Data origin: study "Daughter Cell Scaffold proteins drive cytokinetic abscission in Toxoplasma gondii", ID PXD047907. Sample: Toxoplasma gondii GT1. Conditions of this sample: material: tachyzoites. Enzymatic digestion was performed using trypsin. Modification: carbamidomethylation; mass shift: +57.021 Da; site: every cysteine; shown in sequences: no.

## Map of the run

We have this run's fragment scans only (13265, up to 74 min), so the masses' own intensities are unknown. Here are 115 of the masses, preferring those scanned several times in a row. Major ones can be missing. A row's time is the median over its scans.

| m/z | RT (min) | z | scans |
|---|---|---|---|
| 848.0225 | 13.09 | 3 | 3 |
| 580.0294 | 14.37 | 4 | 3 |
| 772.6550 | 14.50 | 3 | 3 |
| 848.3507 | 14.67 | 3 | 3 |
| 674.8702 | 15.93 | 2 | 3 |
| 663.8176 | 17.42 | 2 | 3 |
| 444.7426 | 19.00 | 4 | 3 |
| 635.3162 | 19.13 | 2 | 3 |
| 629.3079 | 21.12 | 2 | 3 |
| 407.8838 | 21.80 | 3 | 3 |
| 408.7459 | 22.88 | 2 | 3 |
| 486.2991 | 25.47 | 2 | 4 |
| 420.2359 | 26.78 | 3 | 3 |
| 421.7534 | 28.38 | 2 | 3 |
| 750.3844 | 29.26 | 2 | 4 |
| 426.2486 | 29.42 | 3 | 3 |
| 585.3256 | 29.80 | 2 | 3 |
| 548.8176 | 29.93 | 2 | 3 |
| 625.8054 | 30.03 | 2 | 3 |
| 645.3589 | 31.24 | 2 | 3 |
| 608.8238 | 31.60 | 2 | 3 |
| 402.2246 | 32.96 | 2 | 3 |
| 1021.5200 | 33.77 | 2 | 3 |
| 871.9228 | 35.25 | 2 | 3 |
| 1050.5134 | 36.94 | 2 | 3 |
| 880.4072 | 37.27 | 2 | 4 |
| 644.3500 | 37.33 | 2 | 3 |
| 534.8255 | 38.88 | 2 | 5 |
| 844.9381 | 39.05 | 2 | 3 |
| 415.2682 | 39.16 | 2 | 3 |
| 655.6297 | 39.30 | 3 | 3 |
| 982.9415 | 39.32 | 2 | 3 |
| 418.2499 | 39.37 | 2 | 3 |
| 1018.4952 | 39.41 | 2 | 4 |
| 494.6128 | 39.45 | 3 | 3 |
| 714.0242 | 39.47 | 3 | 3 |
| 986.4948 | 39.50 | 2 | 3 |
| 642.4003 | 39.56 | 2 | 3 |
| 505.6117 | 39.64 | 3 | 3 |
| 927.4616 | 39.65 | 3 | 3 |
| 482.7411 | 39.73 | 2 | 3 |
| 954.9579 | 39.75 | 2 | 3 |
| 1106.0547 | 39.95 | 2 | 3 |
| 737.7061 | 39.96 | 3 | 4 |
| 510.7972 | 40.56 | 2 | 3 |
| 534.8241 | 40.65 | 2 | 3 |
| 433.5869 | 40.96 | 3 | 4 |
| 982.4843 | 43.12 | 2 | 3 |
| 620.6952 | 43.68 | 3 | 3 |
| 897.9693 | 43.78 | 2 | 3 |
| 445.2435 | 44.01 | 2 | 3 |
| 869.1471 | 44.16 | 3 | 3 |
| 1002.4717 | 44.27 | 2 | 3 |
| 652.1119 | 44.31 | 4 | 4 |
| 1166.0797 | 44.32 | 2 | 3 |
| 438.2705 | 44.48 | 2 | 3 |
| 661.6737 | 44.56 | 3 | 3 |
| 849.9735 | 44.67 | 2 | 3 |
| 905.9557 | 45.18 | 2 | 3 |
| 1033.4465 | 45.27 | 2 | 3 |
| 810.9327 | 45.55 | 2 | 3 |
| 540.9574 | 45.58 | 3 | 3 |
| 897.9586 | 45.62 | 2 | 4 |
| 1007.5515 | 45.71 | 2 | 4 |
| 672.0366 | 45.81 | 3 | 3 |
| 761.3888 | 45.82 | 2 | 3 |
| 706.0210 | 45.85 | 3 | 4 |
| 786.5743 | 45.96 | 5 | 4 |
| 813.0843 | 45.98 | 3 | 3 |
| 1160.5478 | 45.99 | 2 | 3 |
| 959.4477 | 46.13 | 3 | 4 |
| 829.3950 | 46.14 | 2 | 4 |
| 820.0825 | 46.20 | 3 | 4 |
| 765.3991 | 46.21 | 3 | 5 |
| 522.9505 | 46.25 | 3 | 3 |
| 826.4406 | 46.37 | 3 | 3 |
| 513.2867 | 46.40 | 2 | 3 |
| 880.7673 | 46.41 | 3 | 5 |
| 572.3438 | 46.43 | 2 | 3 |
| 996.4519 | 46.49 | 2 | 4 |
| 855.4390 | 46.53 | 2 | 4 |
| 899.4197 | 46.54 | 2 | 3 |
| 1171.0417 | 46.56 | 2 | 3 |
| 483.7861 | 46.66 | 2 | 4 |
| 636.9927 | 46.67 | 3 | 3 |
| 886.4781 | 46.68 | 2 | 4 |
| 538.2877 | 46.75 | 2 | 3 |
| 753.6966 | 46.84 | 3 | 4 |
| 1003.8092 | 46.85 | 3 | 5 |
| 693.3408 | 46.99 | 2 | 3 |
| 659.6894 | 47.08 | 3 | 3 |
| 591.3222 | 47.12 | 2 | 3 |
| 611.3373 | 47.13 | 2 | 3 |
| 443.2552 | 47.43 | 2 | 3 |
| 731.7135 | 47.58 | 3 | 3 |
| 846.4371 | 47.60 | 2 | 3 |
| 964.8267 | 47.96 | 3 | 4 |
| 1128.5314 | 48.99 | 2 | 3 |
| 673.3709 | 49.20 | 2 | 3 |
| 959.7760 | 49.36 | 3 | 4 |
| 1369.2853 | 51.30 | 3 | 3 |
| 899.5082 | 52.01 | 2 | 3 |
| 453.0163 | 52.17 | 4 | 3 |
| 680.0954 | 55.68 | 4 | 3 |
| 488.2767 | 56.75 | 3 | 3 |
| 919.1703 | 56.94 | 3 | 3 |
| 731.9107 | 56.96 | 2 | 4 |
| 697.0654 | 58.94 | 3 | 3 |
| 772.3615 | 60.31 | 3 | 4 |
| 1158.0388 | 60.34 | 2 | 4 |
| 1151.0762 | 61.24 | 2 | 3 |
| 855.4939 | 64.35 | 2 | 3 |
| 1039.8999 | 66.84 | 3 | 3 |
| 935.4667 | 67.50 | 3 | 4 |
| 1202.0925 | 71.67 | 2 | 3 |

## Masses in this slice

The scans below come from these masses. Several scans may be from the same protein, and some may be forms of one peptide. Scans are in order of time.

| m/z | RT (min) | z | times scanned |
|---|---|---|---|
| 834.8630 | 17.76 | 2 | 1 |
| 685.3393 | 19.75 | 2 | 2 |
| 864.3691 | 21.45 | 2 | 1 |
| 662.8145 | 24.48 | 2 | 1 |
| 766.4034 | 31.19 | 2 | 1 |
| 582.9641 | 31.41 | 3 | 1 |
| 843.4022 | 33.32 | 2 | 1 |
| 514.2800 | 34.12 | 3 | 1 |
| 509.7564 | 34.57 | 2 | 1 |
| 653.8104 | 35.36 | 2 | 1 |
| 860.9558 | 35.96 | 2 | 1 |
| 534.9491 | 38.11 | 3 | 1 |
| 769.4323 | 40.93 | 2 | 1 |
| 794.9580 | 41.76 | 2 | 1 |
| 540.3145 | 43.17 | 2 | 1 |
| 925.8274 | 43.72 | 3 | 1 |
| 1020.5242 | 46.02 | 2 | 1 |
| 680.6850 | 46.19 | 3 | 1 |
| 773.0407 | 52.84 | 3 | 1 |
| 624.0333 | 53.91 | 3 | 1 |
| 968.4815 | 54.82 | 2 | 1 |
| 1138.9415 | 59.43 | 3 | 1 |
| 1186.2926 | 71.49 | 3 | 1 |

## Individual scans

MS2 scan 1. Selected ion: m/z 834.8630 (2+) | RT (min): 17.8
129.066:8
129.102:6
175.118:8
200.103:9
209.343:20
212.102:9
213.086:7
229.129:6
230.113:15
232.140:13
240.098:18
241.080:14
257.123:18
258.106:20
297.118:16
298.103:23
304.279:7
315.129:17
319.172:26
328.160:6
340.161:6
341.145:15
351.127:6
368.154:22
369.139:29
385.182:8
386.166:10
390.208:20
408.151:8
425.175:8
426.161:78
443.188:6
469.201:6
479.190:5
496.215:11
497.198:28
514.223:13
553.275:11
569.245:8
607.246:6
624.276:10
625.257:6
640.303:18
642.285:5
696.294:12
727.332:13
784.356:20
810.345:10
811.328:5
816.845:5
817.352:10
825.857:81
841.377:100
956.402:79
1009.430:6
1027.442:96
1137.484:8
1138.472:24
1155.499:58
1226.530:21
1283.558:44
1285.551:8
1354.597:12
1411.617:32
Candidate peptides:
#1 QEGAGAQADGGSSYASGR | 99%
Source protein: Cyclin2 related protein (TGGT1_267580, S7UGP7)
Assigned peaks: 175.118: y1, 232.140: y2, 319.172: y3, 390.208: y4, 553.275: y5, 640.303: y6, 727.332: y7, 784.356: y8, 841.377: y9, 956.402: y10, 1027.442: y11, 1155.499: y12, 1226.530: y13, 1283.558: y14, 1354.597: y15, 1411.617: y16, 258.106: b2, 315.129: b3, 386.166: b4, 443.188: b5, 514.223: b6, 642.285: b7, 1009.430: y11-H2O, 1137.484: y12-H2O, 1138.472: y12-NH3, 569.245: y12-H2O²⁺, 240.098: b2-H2O, 241.080: b2-NH3, 297.118: b3-H2O, 298.103: b3-NH3, 368.154: b4-H2O, 369.139: b4-NH3, 425.175: b5-H2O, 426.161: b5-NH3, 496.215: b6-H2O, 497.198: b6-NH3, 624.276: b7-H2O, 625.257: b7-NH3, 696.294: b8-NH3, 230.113: a2, 825.857: prec-H2O²⁺, 129.066: internal GA, 200.103: internal AQ, 257.123: internal GAQ, 328.160: internal AGAQ

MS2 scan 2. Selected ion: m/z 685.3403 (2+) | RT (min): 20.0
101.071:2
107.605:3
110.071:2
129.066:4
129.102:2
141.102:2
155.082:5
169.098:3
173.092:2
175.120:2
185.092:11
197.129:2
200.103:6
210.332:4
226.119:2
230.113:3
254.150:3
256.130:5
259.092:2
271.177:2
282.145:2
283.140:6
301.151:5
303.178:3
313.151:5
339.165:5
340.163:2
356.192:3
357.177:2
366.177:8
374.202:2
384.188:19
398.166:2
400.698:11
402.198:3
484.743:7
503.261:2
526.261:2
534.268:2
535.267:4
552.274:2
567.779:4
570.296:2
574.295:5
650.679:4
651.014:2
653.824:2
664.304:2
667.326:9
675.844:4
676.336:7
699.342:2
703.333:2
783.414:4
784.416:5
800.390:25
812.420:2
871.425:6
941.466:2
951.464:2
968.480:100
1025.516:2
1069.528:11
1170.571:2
Candidate peptides:
#1 GAATTPAPEAAEAGR | 99%
Source protein: Ubiquitin carboxyl-terminal hydrolase family 2 protein (TGGT1_289330, S7UQR8)
Assigned peaks: 175.120: y1, 303.178: y3, 503.261: y5, 574.295: y6, 703.333: y7, 800.390: y8, 400.698: y8²⁺, 871.425: y9, 968.480: y10, 484.743: y10²⁺, 1069.528: y11, 535.267: y11²⁺, 1170.571: y12, 129.066: b2, 200.103: b3, 301.151: b4, 402.198: b5, 526.261: y11-H2O²⁺, 283.140: b4-H2O, 384.188: b5-H2O, 552.274: b7-H2O, 101.071: a2, 374.202: a5, 676.336: prec-H2O²⁺, 141.102: internal PA-CO, 155.082: internal AT-H2O, 169.098: internal PA, 173.092: internal AT

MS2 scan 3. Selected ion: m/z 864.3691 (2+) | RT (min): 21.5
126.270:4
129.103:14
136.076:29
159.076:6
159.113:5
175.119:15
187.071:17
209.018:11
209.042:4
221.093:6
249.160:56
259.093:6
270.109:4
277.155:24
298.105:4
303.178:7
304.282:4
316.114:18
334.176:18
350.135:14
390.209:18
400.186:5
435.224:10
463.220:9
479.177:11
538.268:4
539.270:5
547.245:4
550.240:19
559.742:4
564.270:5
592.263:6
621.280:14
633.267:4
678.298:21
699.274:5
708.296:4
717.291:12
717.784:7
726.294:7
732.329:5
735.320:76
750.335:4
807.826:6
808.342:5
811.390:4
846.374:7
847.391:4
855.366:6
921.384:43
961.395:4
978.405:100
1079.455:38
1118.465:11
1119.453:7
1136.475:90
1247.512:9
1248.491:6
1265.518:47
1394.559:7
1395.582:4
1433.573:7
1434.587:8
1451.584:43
Candidate peptides:
#1 LYGEEGTGGEGGACSQR | 99%
Source protein: Ubiquitin carboxyl-terminal hydrolase family 2 protein (TGGT1_289330, S7UQR8)
Assigned peaks: 175.119: y1, 303.178: y2, 390.209: y3, 550.240: y4, 621.280: y5, 678.298: y6, 735.320: y7, 921.384: y9, 978.405: y10, 1079.455: y11, 1136.475: y12, 1265.518: y13, 633.267: y13²⁺, 1394.559: y14, 1451.584: y15, 726.294: y15²⁺, 807.826: y16²⁺, 277.155: b2, 334.176: b3, 463.220: b4, 592.263: b5, 750.335: b7, 1118.465: y12-H2O, 1119.453: y12-NH3, 559.742: y12-H2O²⁺, 1247.512: y13-H2O, 1248.491: y13-NH3, 1433.573: y15-H2O, 717.291: y15-H2O²⁺, 717.784: y15-NH3²⁺, 249.160: a2, 435.224: a4, 564.270: a5, 855.366: prec-H2O²⁺, 159.076: internal GT, 187.071: internal GE, 221.093: internal YG, 259.093: internal EE, 298.105: internal GEE-H2O, 316.114: internal GEE, 350.135: internal YGE, 479.177: internal YGEE, 136.076: immonium Y, 1434.587: y15-H2O+i

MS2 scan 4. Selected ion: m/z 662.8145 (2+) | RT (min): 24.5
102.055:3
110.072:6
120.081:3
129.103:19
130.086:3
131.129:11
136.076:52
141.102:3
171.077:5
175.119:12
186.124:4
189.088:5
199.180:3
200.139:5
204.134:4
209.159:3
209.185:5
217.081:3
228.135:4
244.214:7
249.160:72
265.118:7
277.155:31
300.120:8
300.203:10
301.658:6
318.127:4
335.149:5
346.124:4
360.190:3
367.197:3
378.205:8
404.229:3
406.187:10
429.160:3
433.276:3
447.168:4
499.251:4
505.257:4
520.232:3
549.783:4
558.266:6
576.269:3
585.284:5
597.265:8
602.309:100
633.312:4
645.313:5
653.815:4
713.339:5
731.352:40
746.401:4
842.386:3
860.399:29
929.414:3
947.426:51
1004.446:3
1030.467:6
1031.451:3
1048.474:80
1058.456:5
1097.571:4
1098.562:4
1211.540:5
Candidate peptides:
#1 LYTSEEPVACR | 99%
Source protein: Ubiquitin carboxyl-terminal hydrolase family 2 protein (TGGT1_289330, S7UQR8)
Assigned peaks: 175.119: y1, 335.149: y2, 406.187: y3, 505.257: y4, 602.309: y5, 301.658: y5²⁺, 731.352: y6, 860.399: y7, 947.426: y8, 1048.474: y9, 1211.540: y10, 277.155: b2, 378.205: b3, 318.127: y2-NH3, 585.284: y5-NH3, 713.339: y6-H2O, 842.386: y7-H2O, 929.414: y8-H2O, 1030.467: y9-H2O, 1031.451: y9-NH3, 597.265: y10-H2O²⁺, 360.190: b3-H2O, 576.269: b5-H2O, 249.160: a2, 653.815: prec-H2O²⁺, 171.077: internal TS-H2O, 189.088: internal TS, 217.081: internal SE, 265.118: internal YT, 346.124: internal SEE, 102.055: immonium E, 136.076: immonium Y

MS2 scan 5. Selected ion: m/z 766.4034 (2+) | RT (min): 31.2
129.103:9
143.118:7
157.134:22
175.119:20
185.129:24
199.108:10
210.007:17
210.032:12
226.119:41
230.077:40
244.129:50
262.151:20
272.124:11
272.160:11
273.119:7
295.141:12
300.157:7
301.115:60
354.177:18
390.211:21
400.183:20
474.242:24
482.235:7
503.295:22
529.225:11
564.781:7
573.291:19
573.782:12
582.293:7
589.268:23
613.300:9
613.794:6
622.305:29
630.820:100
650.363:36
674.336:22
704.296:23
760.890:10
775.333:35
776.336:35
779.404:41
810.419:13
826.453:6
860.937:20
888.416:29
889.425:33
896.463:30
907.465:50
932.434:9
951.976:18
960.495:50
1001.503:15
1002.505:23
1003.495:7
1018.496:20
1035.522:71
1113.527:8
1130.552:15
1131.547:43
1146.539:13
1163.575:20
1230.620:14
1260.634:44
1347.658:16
Candidate peptides:
#1 ALSPQQQEFLQSR | 90%
Source protein: Ubiquitin carboxyl-terminal hydrolase family 2 protein (TGGT1_289330, S7UQR8)
Assigned peaks: 175.119: y1, 262.151: y2, 390.211: y3, 503.295: y4, 650.363: y5, 779.404: y6, 907.465: y7, 1035.522: y8, 1163.575: y9, 582.293: y9²⁺, 1260.634: y10, 630.820: y10²⁺, 1347.658: y11, 674.336: y11²⁺, 185.129: b2, 272.160: b3, 1018.496: y8-NH3, 573.291: y9-H2O²⁺, 573.782: y9-NH3²⁺, 622.305: y10-NH3²⁺, 157.134: a2, 226.119: internal PQ, 354.177: internal PQQ, 482.235: internal PQQQ
Likely interfering peptide: NDAVEIIANDQGNR/2 at m/z 764.87, with 230.077: b2, 301.115: b3, 400.183: b4, 474.242: y4, 529.225: b5, 589.268: y5

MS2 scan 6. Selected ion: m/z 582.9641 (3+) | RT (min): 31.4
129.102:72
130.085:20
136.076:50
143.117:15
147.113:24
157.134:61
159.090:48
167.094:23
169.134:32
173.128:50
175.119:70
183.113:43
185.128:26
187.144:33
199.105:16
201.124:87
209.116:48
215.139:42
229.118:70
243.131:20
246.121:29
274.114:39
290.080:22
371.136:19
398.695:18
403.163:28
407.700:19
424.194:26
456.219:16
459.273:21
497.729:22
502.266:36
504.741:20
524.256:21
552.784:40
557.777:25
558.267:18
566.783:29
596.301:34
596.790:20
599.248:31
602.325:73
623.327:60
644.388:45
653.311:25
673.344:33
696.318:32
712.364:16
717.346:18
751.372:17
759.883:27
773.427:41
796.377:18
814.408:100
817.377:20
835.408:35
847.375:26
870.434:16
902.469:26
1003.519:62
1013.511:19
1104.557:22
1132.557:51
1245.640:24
Candidate peptides:
#1 LDSWLETEEGKNVAR | 99%
Source protein: Glycerate kinase (TGGT1_244150, S7UEM6)
Assigned peaks: 175.119: y1, 459.273: y4, 644.388: y6, 773.427: y7, 902.469: y8, 1003.519: y9, 502.266: y9²⁺, 1132.557: y10, 566.783: y10²⁺, 1245.640: y11, 623.327: y11²⁺, 759.883: y13²⁺, 229.118: b2, 751.372: b13²⁺, 557.777: y10-H2O²⁺, 558.267: y10-NH3²⁺, 201.124: a2, 159.090: immonium W

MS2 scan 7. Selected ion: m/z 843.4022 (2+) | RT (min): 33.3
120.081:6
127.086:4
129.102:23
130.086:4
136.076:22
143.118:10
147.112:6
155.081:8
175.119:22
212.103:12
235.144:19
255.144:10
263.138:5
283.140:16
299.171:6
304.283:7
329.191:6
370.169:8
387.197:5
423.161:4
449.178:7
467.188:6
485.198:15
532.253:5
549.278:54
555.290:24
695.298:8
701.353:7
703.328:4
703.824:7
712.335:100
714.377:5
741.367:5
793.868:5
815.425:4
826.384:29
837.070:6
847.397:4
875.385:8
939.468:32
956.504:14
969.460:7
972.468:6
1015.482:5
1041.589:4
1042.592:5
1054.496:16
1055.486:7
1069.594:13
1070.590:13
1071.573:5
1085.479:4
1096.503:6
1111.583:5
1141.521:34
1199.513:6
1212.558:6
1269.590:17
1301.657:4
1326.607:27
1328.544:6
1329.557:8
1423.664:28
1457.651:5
Candidate peptides:
#1 VYPGGASDLNYPYNR | 99%
Source protein: Ubiquitin carboxyl-terminal hydrolase family 2 protein (TGGT1_289330, S7UQR8)
Assigned peaks: 175.119: y1, 549.278: y4, 712.335: y5, 826.384: y6, 939.468: y7, 1054.496: y8, 1141.521: y9, 1212.558: y10, 1269.590: y11, 1326.607: y12, 1423.664: y13, 793.868: y14²⁺, 263.138: b2, 532.253: y4-NH3, 703.328: y13-H2O²⁺, 703.824: y13-NH3²⁺, 235.144: a2, 127.086: internal PG-CO, 155.081: internal PG, 212.103: internal PGG, 283.140: internal PGGA, 370.169: internal PGGAS, 485.198: internal PGGASD, 136.076: immonium Y

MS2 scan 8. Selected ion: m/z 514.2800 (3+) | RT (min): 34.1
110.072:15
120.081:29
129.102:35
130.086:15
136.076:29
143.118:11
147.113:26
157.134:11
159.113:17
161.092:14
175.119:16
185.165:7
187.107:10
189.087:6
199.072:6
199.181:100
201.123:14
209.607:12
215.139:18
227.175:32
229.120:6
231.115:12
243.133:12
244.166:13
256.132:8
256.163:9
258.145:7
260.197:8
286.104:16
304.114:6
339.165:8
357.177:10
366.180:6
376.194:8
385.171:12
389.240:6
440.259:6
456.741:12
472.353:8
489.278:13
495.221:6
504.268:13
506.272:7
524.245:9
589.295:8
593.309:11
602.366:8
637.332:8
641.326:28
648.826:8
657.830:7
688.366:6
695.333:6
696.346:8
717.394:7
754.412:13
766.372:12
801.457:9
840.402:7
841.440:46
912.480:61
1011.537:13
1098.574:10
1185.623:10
Candidate peptides:
#1 LLESSVASLHDLEK | 99%
Source protein: Ubiquitin carboxyl-terminal hydrolase family 2 protein (TGGT1_289330, S7UQR8)
Assigned peaks: 147.113: y1, 389.240: y3, 504.268: y4, 641.326: y5, 754.412: y6, 841.440: y7, 912.480: y8, 456.741: y8²⁺, 1011.537: y9, 506.272: y9²⁺, 1098.574: y10, 1185.623: y11, 593.309: y11²⁺, 657.830: y12²⁺, 227.175: b2, 129.102: y1-H2O, 130.086: y1-NH3, 258.145: y2-H2O, 648.826: y12-H2O²⁺, 199.181: a2, 159.113: internal SV-CO, 187.107: internal SV, 201.123: internal SL, 215.139: internal LE-CO, 229.120: internal DL, 243.133: internal LE, 286.104: internal ESS-H2O, 304.114: internal ESS, 366.180: internal LHD, 495.221: internal HDLE, 110.072: immonium H

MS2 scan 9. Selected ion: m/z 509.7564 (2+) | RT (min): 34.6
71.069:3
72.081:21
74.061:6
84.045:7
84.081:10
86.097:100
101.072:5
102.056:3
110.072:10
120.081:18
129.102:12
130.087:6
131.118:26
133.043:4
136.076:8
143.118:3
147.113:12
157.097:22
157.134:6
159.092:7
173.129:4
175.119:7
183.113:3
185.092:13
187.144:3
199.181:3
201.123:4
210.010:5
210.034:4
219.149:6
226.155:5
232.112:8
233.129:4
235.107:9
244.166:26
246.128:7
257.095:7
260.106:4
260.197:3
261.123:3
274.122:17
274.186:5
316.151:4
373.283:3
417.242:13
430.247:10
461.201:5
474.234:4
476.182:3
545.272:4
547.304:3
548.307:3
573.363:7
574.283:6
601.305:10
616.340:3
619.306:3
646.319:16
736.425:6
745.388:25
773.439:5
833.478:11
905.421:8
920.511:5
Candidate peptides:
#1 LCVTDWPK | 99%
Source protein: Glycerate kinase (TGGT1_244150, S7UEM6)
Assigned peaks: 147.113: y1, 244.166: y2, 430.247: y3, 545.272: y4, 646.319: y5, 745.388: y6, 905.421: y7, 274.122: b2, 474.234: b4, 129.102: y1-H2O, 130.087: y1-NH3, 226.155: y2-H2O, 246.128: a2, 173.129: internal VT-CO, 183.113: internal VT-H2O, 201.123: internal VT, 232.112: internal CV-CO, 260.106: internal CV, 316.151: internal VTD, 476.182: internal CVTD, 72.081: immonium V, 74.061: immonium T, 84.081: immonium K-NH3, 86.097: immonium L/I, 133.043: immonium C(cam), 159.092: immonium W

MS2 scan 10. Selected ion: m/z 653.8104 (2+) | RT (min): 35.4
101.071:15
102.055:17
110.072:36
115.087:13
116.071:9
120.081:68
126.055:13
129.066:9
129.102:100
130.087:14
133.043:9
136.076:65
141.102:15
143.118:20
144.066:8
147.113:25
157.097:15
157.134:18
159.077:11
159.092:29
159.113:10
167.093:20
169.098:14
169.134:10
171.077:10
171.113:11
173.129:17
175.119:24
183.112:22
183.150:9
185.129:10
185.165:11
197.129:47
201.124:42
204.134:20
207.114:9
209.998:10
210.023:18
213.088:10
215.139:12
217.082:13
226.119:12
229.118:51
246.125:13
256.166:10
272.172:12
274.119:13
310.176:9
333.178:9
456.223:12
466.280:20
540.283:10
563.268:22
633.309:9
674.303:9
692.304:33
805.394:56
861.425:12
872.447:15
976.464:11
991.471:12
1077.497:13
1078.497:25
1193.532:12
Relative to scan 6, this peptide measures about 440.26 Da lighter. Shared peaks include scan 6's b2. Shifted by that mass: scan 6's y9 to 563.268 (y5 here), y10 to 692.304 (y6 here), y11 to 805.394 (y7 here).
Candidate peptides:
#1 LDSWLETEEGK | 99%
Source protein: Glycerate kinase (TGGT1_244150, S7UEM6)
Assigned peaks: 147.113: y1, 204.134: y2, 333.178: y3, 563.268: y5, 692.304: y6, 805.394: y7, 991.471: y8, 1078.497: y9, 1193.532: y10, 229.118: b2, 129.102: y1-H2O, 130.087: y1-NH3, 674.303: y6-H2O, 201.124: a2, 102.055: immonium E, 159.092: immonium W

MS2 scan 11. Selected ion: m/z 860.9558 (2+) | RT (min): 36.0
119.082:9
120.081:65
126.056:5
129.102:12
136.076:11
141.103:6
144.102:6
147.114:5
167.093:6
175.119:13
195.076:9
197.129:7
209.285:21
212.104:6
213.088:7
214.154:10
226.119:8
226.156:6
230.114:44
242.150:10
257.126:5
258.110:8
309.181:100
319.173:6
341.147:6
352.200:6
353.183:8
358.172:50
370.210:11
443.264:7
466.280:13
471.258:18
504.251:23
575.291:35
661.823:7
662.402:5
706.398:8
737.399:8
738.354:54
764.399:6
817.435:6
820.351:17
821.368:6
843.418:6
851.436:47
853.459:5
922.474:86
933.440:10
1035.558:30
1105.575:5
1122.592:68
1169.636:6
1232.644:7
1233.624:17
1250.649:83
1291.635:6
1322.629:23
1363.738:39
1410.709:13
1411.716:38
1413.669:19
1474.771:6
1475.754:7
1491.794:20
Candidate peptides:
#1 TQQIQSLALYAGQSGR | 99%
Source protein: Ubiquitin carboxyl-terminal hydrolase family 2 protein (TGGT1_289330, S7UQR8)
Assigned peaks: 175.119: y1, 319.173: y3, 504.251: y5, 575.291: y6, 738.354: y7, 851.436: y8, 922.474: y9, 1035.558: y10, 1122.592: y11, 1250.649: y12, 1363.738: y13, 1491.794: y14, 230.114: b2, 358.172: b3, 471.258: b4, 1232.644: y12-H2O, 1233.624: y12-NH3, 1474.771: y14-NH3, 737.399: y14-H2O²⁺, 212.104: b2-H2O, 213.088: b2-NH3, 341.147: b3-NH3, 443.264: a4, 214.154: internal QI-CO, 242.150: internal QI, 257.126: internal QQ, 370.210: internal QQI, 136.076: immonium Y

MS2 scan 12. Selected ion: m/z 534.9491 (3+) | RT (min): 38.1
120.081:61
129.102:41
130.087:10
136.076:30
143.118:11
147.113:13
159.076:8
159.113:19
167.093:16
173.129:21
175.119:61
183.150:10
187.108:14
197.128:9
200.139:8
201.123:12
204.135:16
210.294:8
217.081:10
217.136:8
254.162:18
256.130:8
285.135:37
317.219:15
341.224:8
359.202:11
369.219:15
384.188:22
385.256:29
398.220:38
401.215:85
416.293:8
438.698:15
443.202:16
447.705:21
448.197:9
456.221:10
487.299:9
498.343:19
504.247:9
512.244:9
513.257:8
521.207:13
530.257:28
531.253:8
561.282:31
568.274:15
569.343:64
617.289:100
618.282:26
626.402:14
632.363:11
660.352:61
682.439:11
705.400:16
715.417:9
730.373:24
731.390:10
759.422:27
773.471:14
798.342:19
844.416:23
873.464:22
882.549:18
Candidate peptides:
#1 FHIYVVNLSEPER | 99%
Source protein: Ubiquitin carboxyl-terminal hydrolase family 2 protein (TGGT1_289330, S7UQR8)
Assigned peaks: 175.119: y1, 401.215: y3, 530.257: y4, 617.289: y5, 730.373: y6, 844.416: y7, 285.135: b2, 398.220: b3, 561.282: b4, 660.352: b5, 759.422: b6, 873.464: b7, 384.188: y3-NH3, 512.244: y4-H2O, 173.129: internal LS-CO, 201.123: internal LS, 217.081: internal SE, 120.081: immonium F, 136.076: immonium Y

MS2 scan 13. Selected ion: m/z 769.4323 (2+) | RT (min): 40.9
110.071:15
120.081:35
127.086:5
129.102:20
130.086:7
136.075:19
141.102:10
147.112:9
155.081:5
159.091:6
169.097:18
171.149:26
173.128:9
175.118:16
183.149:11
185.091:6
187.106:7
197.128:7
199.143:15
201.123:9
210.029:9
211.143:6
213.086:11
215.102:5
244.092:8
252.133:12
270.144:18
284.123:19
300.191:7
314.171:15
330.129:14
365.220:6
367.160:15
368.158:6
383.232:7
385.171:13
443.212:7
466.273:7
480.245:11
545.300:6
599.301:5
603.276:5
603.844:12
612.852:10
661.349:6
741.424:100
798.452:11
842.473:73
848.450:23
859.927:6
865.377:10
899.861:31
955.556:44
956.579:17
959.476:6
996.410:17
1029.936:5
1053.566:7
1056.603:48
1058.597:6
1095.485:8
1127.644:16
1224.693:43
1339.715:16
Candidate peptides:
#1 VVDPATLTPVQLER | 99%
Source protein: Ubiquitin carboxyl-terminal hydrolase family 2 protein (TGGT1_289330, S7UQR8)
Assigned peaks: 175.118: y1, 545.300: y4, 741.424: y6, 842.473: y7, 955.556: y8, 1056.603: y9, 1127.644: y10, 1224.693: y11, 612.852: y11²⁺, 1339.715: y12, 199.143: b2, 314.171: b3, 603.844: y11-H2O²⁺, 171.149: a2, 141.102: internal PA-CO, 169.097: internal PA, 185.091: internal DP-CO, 197.128: internal PV, 213.086: internal DP, 252.133: internal PAT-H2O, 270.144: internal PAT, 284.123: internal DPA, 385.171: internal DPAT
Likely interfering peptide: DVDLVMSQVECSR/2 at m/z 769.35, with 215.102: b2, 330.129: b3, 443.212: b4, 865.377: y7, 1095.485: y9

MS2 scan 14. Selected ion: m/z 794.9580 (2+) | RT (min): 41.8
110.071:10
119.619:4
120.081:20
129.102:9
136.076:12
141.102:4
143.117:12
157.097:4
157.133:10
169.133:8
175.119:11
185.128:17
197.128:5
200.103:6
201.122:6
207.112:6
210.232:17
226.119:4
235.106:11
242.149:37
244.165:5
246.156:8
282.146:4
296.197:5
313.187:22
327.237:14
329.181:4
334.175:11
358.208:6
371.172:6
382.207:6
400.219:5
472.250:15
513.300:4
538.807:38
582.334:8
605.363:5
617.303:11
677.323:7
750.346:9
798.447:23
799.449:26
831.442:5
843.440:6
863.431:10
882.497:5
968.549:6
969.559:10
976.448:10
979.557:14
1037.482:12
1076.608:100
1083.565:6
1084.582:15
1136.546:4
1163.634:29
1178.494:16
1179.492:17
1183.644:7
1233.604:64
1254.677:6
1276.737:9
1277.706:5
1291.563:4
Candidate peptides:
#1 LAQLSPPSPLLPEAR | 99%
Source protein: Ubiquitin carboxyl-terminal hydrolase family 2 protein (TGGT1_289330, S7UQR8)
Assigned peaks: 175.119: y1, 246.156: y2, 472.250: y4, 882.497: y8, 979.557: y9, 1076.608: y10, 538.807: y10²⁺, 1163.634: y11, 1276.737: y12, 185.128: b2, 313.187: b3, 513.300: b5, 157.133: a2, 282.146: internal SPP, 329.181: internal QLS, 400.219: internal AQLS, 605.363: internal PPSPLL

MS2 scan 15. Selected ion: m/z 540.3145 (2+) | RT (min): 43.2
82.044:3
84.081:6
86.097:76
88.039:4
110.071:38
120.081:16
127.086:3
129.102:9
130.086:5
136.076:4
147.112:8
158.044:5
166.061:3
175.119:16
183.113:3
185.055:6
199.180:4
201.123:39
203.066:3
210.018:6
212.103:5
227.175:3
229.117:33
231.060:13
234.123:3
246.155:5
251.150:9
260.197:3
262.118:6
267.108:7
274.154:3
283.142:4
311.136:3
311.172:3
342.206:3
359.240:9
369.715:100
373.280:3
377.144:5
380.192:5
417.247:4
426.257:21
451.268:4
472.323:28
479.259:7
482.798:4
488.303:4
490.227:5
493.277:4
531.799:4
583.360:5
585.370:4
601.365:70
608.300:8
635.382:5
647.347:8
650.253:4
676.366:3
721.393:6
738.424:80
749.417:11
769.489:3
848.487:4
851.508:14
Candidate peptides:
#1 DLIHEILAR | 99%
Source protein: Ubiquitin carboxyl-terminal hydrolase family 2 protein (TGGT1_289330, S7UQR8)
Assigned peaks: 175.119: y1, 246.155: y2, 359.240: y3, 472.323: y4, 601.365: y5, 738.424: y6, 369.715: y6²⁺, 851.508: y7, 426.257: y7²⁺, 482.798: y8²⁺, 229.117: b2, 479.259: b4, 608.300: b5, 721.393: b6, 583.360: y5-H2O, 88.039: a1, 201.123: a2, 451.268: a4, 531.799: prec-NH3²⁺, 199.180: internal LI-CO, 227.175: internal LI, 251.150: internal IH, 267.108: internal HE, 380.192: internal IHE, 493.277: internal LIHE, 86.097: immonium L/I, 110.071: immonium H

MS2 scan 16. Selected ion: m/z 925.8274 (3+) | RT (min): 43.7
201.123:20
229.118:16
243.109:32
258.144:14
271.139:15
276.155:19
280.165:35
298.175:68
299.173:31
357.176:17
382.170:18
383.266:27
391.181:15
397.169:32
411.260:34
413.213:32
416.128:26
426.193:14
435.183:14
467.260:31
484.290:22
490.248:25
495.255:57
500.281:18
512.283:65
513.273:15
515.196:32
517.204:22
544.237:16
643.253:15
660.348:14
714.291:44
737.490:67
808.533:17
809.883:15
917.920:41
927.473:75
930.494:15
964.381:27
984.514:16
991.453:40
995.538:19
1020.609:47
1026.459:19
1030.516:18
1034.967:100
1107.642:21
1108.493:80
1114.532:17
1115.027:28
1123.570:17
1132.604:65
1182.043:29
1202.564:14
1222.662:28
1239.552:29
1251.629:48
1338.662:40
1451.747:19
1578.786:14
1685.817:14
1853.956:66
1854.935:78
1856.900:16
Candidate peptides:
#1 GLQNVPSLLPASFLSPSHAQAAVVDEK | 99%
Source protein: Ubiquitin carboxyl-terminal hydrolase family 2 protein (TGGT1_289330, S7UQR8)
Assigned peaks: 276.155: y2, 391.181: y3, 490.248: y4, 660.348: y6, 930.494: y9, 1251.629: y12, 1338.662: y13, 1451.747: y14, 1685.817: y16, 1853.956: y18, 927.473: y18²⁺, 1132.604: y22²⁺, 299.173: b3, 413.213: b4, 512.283: b5, 258.144: y2-H2O, 495.255: b5-NH3, 484.290: a5, 271.139: internal AQA, 280.165: internal PSL-H2O, 298.175: internal PSL, 411.260: internal PSLL

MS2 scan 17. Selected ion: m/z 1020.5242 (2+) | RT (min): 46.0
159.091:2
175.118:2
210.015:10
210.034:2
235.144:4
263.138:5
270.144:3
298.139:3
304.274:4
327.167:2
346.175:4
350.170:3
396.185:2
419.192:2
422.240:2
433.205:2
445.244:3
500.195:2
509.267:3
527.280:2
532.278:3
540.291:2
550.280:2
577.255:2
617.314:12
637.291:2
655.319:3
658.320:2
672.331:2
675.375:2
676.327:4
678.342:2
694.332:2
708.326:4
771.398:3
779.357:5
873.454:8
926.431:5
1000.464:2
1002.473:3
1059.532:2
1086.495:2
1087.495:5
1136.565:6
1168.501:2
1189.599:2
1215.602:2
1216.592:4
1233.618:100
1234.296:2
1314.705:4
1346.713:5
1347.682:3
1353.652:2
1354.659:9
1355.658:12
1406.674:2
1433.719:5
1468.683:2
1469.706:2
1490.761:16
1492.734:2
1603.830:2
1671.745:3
Candidate peptides:
#1 YVSSLGSLPPLFAASSSGGSR | 99%
Source protein: Ubiquitin carboxyl-terminal hydrolase family 2 protein (TGGT1_289330, S7UQR8)
Assigned peaks: 175.118: y1, 637.291: y7, 708.326: y8, 779.357: y9, 926.431: y10, 1136.565: y12, 1233.618: y13, 617.314: y13²⁺, 1346.713: y14, 1433.719: y15, 1603.830: y17, 263.138: b2, 350.170: b3, 550.280: b5, 694.332: b7, 1490.761: b15, 1215.602: y13-H2O, 1216.592: y13-NH3, 419.192: b4-H2O, 532.278: b5-H2O, 676.327: b7-H2O, 1314.705: b13-H2O, 235.144: a2
Likely interfering peptide: APEASDNPGLSACIDFFAR/2 at m/z 1019.47, with 298.139: b3, 540.291: y4, 655.319: y5, 1086.495: y9, 1353.652: y12

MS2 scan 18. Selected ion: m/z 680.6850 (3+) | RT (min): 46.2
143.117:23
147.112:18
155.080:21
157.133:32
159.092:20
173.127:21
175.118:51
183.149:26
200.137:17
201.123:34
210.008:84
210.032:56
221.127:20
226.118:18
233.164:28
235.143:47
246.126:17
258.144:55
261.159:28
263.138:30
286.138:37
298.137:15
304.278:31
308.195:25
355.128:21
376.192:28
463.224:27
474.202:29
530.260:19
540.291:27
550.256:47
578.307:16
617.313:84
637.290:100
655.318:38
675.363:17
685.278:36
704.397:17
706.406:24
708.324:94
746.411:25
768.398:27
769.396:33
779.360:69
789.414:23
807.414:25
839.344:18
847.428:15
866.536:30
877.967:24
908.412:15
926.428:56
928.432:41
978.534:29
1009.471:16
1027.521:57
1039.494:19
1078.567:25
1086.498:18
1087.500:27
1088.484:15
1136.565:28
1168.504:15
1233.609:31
Same neutral mass as scan 17, at another charge and at about the same time. Recurring here: that scan's y1, y7, y8, y9, y10, y12, y13 and y13²⁺.
Candidate peptides:
#1 YVSSLGSLPPLFAASSSGGSR | 99%
Source protein: Ubiquitin carboxyl-terminal hydrolase family 2 protein (TGGT1_289330, S7UQR8)
Assigned peaks: 175.118: y1, 376.192: y4, 463.224: y5, 550.256: y6, 637.290: y7, 708.324: y8, 779.360: y9, 926.428: y10, 1136.565: y12, 1233.609: y13, 617.313: y13²⁺, 263.138: b2, 807.414: b8, 908.412: y10-H2O, 789.414: b8-H2O, 235.143: a2, 258.144: internal SLG, 308.195: internal LPP

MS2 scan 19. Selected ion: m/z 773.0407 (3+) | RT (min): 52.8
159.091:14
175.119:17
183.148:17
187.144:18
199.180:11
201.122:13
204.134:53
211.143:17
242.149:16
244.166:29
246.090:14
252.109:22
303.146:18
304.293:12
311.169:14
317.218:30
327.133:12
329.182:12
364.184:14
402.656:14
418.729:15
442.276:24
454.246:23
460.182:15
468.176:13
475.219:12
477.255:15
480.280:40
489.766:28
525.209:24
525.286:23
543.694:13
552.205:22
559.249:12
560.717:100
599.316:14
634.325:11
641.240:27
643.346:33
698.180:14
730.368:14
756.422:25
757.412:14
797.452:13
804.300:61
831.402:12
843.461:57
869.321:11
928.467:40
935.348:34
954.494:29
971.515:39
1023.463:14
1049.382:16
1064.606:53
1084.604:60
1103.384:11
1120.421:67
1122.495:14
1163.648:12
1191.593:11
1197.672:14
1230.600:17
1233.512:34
Candidate peptides:
#1 NHGATCYMNALLQSLYYIGK | 99%
Source protein: Ubiquitin carboxyl-terminal hydrolase family 2 protein (TGGT1_289330, S7UQR8)
Assigned peaks: 204.134: y2, 317.218: y3, 480.280: y4, 643.346: y5, 756.422: y6, 843.461: y7, 971.515: y8, 1084.604: y9, 1197.672: y10, 757.412: y13²⁺, 252.109: b2, 641.240: b6, 804.300: b7, 402.656: b7²⁺, 935.348: b8, 468.176: b8²⁺, 1049.382: b9, 525.209: b9²⁺, 1120.421: b10, 560.717: b10²⁺, 1233.512: b11, 954.494: y8-NH3, 477.255: y8-H2O²⁺, 1103.384: b10-NH3, 552.205: b10-NH3²⁺, 201.122: internal SL, 242.149: internal LQ, 246.090: internal MN, 311.169: internal LQS-H2O, 327.133: internal YY, 329.182: internal LQS, 364.184: internal SLY

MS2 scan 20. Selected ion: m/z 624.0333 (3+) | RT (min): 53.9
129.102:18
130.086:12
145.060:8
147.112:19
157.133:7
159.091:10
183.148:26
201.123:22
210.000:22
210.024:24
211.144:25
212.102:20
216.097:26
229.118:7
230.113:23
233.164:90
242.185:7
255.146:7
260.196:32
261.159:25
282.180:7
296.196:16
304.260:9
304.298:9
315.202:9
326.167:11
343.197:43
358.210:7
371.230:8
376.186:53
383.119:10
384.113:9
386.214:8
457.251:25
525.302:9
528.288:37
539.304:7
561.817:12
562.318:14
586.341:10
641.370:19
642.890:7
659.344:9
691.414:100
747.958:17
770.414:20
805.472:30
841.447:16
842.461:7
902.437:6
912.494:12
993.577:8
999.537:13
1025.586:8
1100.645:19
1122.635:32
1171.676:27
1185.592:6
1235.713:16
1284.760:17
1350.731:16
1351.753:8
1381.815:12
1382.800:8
Candidate peptides:
#1 FLDLPLATMRPLLELK | 99%
Source protein: Ubiquitin carboxyl-terminal hydrolase family 2 protein (TGGT1_289330, S7UQR8)
Assigned peaks: 147.112: y1, 260.196: y2, 1100.645: y9, 1171.676: y10, 586.341: y10²⁺, 1284.760: y11, 642.890: y11²⁺, 1381.815: y12, 691.414: y12²⁺, 747.958: y13²⁺, 805.472: y14²⁺, 261.159: b2, 376.186: b3, 129.102: y1-H2O, 130.086: y1-NH3, 242.185: y2-H2O, 371.230: y3-H2O, 1351.753: b12-NH3, 233.164: a2, 183.148: internal LP-CO, 201.123: internal LD-CO, 211.144: internal LP, 229.118: internal LD, 282.180: internal PLA, 326.167: internal DLP
Likely interfering peptide: SGALPLFWSAAELAANPR/3 at m/z 624.33, with 145.060: b2, 216.097: b3, 386.214: y3, 457.251: y4, 528.288: y5, 641.370: y6, 770.414: y7, 841.447: y8, 1185.592: y11

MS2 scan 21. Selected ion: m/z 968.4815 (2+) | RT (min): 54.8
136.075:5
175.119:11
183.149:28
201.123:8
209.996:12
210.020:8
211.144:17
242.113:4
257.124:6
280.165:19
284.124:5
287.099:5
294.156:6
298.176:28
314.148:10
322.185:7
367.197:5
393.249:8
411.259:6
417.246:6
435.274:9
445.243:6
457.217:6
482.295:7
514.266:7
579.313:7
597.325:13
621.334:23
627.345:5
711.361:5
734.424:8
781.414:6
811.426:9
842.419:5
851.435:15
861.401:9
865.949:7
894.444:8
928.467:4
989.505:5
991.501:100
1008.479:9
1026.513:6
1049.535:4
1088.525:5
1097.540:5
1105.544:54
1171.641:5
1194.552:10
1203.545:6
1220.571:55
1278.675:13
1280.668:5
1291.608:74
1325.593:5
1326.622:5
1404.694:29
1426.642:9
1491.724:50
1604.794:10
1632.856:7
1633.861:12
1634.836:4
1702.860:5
Candidate peptides:
#1 FSPLSLADNPCLGEIFR | 99%
Source protein: Ubiquitin carboxyl-terminal hydrolase family 2 protein (TGGT1_289330, S7UQR8)
Assigned peaks: 175.119: y1, 322.185: y2, 435.274: y3, 621.334: y5, 734.424: y6, 894.444: y7, 991.501: y8, 1105.544: y9, 1220.571: y10, 1291.608: y11, 1404.694: y12, 1491.724: y13, 1604.794: y14, 851.435: y15²⁺, 445.243: b4, 1088.525: y9-NH3, 1203.545: y10-NH3, 314.148: b3-H2O, 514.266: b5-H2O, 627.345: b6-H2O, 417.246: a4, 183.149: internal PL-CO, 201.123: internal LS, 211.144: internal PL, 280.165: internal SPL-H2O, 298.176: internal SPL, 411.259: internal PLSL, 482.295: internal PLSLA, 597.325: internal PLSLAD
Likely interfering peptide: GPELLTMWFGESEANVR/2 at m/z 968.46, with 284.124: b3, 861.401: y8, 1008.479: y9, 1194.552: y10, 1325.593: y11, 1426.642: y12

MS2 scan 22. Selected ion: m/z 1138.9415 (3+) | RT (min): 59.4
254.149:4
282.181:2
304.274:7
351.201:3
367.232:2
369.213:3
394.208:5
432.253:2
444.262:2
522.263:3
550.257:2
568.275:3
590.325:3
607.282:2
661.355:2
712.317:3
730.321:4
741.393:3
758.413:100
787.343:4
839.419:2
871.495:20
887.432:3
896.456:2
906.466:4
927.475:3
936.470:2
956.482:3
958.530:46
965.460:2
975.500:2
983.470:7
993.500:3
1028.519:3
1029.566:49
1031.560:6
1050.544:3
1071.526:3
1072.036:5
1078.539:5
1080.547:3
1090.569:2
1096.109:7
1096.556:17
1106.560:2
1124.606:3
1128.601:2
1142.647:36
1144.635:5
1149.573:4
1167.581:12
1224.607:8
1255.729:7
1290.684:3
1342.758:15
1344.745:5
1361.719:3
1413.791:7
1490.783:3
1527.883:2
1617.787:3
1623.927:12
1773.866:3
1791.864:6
Candidate peptides:
#1 EKDDELGPVIAGPPAGASSPLASLLASLPASASLGR | 99%
Source protein: Ubiquitin carboxyl-terminal hydrolase family 2 protein (TGGT1_289330, S7UQR8)
Assigned peaks: 432.253: y4, 590.325: y6, 661.355: y7, 758.413: y8, 871.495: y9, 958.530: y10, 1029.566: y11, 1142.647: y12, 1255.729: y13, 1342.758: y14, 1413.791: y15, 1623.927: y17, 1096.109: y24²⁺, 1124.606: y25²⁺, 730.321: b6, 787.343: b7, 983.470: b9, 1096.556: b10, 1167.581: b11, 1224.607: b12, 1617.787: b17, 1791.864: b19, 896.456: b19²⁺, 1080.547: b23²⁺, 741.393: y8-NH3, 712.317: b6-H2O, 965.460: b9-H2O, 1078.539: b10-H2O, 1149.573: b11-H2O, 1773.866: b19-H2O, 887.432: b19-H2O²⁺, 1028.519: b22-NH3²⁺, 1071.526: b23-H2O²⁺, 1072.036: b23-NH3²⁺, 254.149: internal GPV, 282.181: internal PLA, 367.232: internal LGPV, 369.213: internal SPLA, 394.208: internal PPAGA

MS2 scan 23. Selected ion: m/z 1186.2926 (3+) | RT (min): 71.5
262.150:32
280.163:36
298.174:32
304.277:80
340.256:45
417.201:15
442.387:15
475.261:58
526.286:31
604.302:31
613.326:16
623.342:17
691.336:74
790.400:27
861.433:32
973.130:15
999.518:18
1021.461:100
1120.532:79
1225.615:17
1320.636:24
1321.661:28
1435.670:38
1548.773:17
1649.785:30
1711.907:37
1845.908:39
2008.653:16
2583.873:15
Candidate peptides:
#1 LLLFPEPPLLSDASFAPVTIDSLVCAVSEGGVSR | 90%
Source protein: Ubiquitin carboxyl-terminal hydrolase family 2 protein (TGGT1_289330, S7UQR8)
Assigned peaks: 262.150: y2, 475.261: y5, 604.302: y6, 691.336: y7, 790.400: y8, 861.433: y9, 1021.461: y10, 1120.532: y11, 1320.636: y13, 1435.670: y14, 1548.773: y15, 1649.785: y16, 1845.908: y18, 340.256: b3, 1711.907: b16, 280.163: internal PVT-H2O, 298.174: internal PVT, 526.286: internal PLLSD

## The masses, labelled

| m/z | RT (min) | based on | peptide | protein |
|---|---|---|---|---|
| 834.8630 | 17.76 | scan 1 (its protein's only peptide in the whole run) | QEGAGAQADGGSSYASGR | Cyclin2 related protein (S7UGP7) (rests on one peptide) |
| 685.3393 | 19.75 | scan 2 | GAATTPAPEAAEAGR | Ubiquitin carboxyl-terminal hydrolase family 2 protein (S7UQR8) |
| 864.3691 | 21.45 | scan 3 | LYGEEGTGGEGGACSQR | Ubiquitin carboxyl-terminal hydrolase family 2 protein (S7UQR8) |
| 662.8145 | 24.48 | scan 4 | LYTSEEPVACR | Ubiquitin carboxyl-terminal hydrolase family 2 protein (S7UQR8) |
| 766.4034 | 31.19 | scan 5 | ALSPQQQEFLQSR | Ubiquitin carboxyl-terminal hydrolase family 2 protein (S7UQR8) |
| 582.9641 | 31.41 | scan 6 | LDSWLETEEGKNVAR | Glycerate kinase (S7UEM6) |
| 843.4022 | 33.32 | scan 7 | VYPGGASDLNYPYNR | Ubiquitin carboxyl-terminal hydrolase family 2 protein (S7UQR8) |
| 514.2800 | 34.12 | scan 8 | LLESSVASLHDLEK | Ubiquitin carboxyl-terminal hydrolase family 2 protein (S7UQR8) |
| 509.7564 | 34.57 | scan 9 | LCVTDWPK | Glycerate kinase (S7UEM6) |
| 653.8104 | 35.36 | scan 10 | LDSWLETEEGK | Glycerate kinase (S7UEM6) |
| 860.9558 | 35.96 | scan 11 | TQQIQSLALYAGQSGR | Ubiquitin carboxyl-terminal hydrolase family 2 protein (S7UQR8) |
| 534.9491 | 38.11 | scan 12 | FHIYVVNLSEPER | Ubiquitin carboxyl-terminal hydrolase family 2 protein (S7UQR8) |
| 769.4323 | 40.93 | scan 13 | VVDPATLTPVQLER | Ubiquitin carboxyl-terminal hydrolase family 2 protein (S7UQR8) |
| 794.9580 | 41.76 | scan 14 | LAQLSPPSPLLPEAR | Ubiquitin carboxyl-terminal hydrolase family 2 protein (S7UQR8) |
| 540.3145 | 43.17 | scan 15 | DLIHEILAR | Ubiquitin carboxyl-terminal hydrolase family 2 protein (S7UQR8) |
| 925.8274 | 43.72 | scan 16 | GLQNVPSLLPASFLSPSHAQAAVVDEK | Ubiquitin carboxyl-terminal hydrolase family 2 protein (S7UQR8) |
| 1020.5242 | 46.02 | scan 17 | YVSSLGSLPPLFAASSSGGSR | Ubiquitin carboxyl-terminal hydrolase family 2 protein (S7UQR8) |
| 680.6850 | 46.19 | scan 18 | YVSSLGSLPPLFAASSSGGSR | Ubiquitin carboxyl-terminal hydrolase family 2 protein (S7UQR8) |
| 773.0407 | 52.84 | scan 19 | NHGATCYMNALLQSLYYIGK | Ubiquitin carboxyl-terminal hydrolase family 2 protein (S7UQR8) |
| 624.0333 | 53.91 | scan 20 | FLDLPLATMRPLLELK | Ubiquitin carboxyl-terminal hydrolase family 2 protein (S7UQR8) |
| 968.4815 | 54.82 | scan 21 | FSPLSLADNPCLGEIFR | Ubiquitin carboxyl-terminal hydrolase family 2 protein (S7UQR8) |
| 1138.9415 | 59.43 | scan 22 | EKDDELGPVIAGPPAGASSPLASLLASLPASASLGR | Ubiquitin carboxyl-terminal hydrolase family 2 protein (S7UQR8) |
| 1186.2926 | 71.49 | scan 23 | LLLFPEPPLLSDASFAPVTIDSLVCAVSEGGVSR | Ubiquitin carboxyl-terminal hydrolase family 2 protein (S7UQR8) |

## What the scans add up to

- Scans 2, 3, 4, 5, 7, 8, 11, 12, 13, 14, 15, 16, 17, 18, 19, 20, 21, 22 and 23: 18 peptides of Ubiquitin carboxyl-terminal hydrolase family 2 protein (TGGT1_289330, S7UQR8). These scans cover residues 314-341, 367-379, 451-465, 478-513, 523-542, 703-713, 1021-1036, 1058-1074, 1098-1114, 1132-1146, 1287-1307, 1469-1495, 1873-1906, 1982-1995, 2064-2072 and 2128-2157 of its 2291 residues.
- Scans 6, 9 and 10: 3 peptides of Glycerate kinase (TGGT1_244150, S7UEM6). These scans cover residues 38-52 and 208-215 of its 360 residues.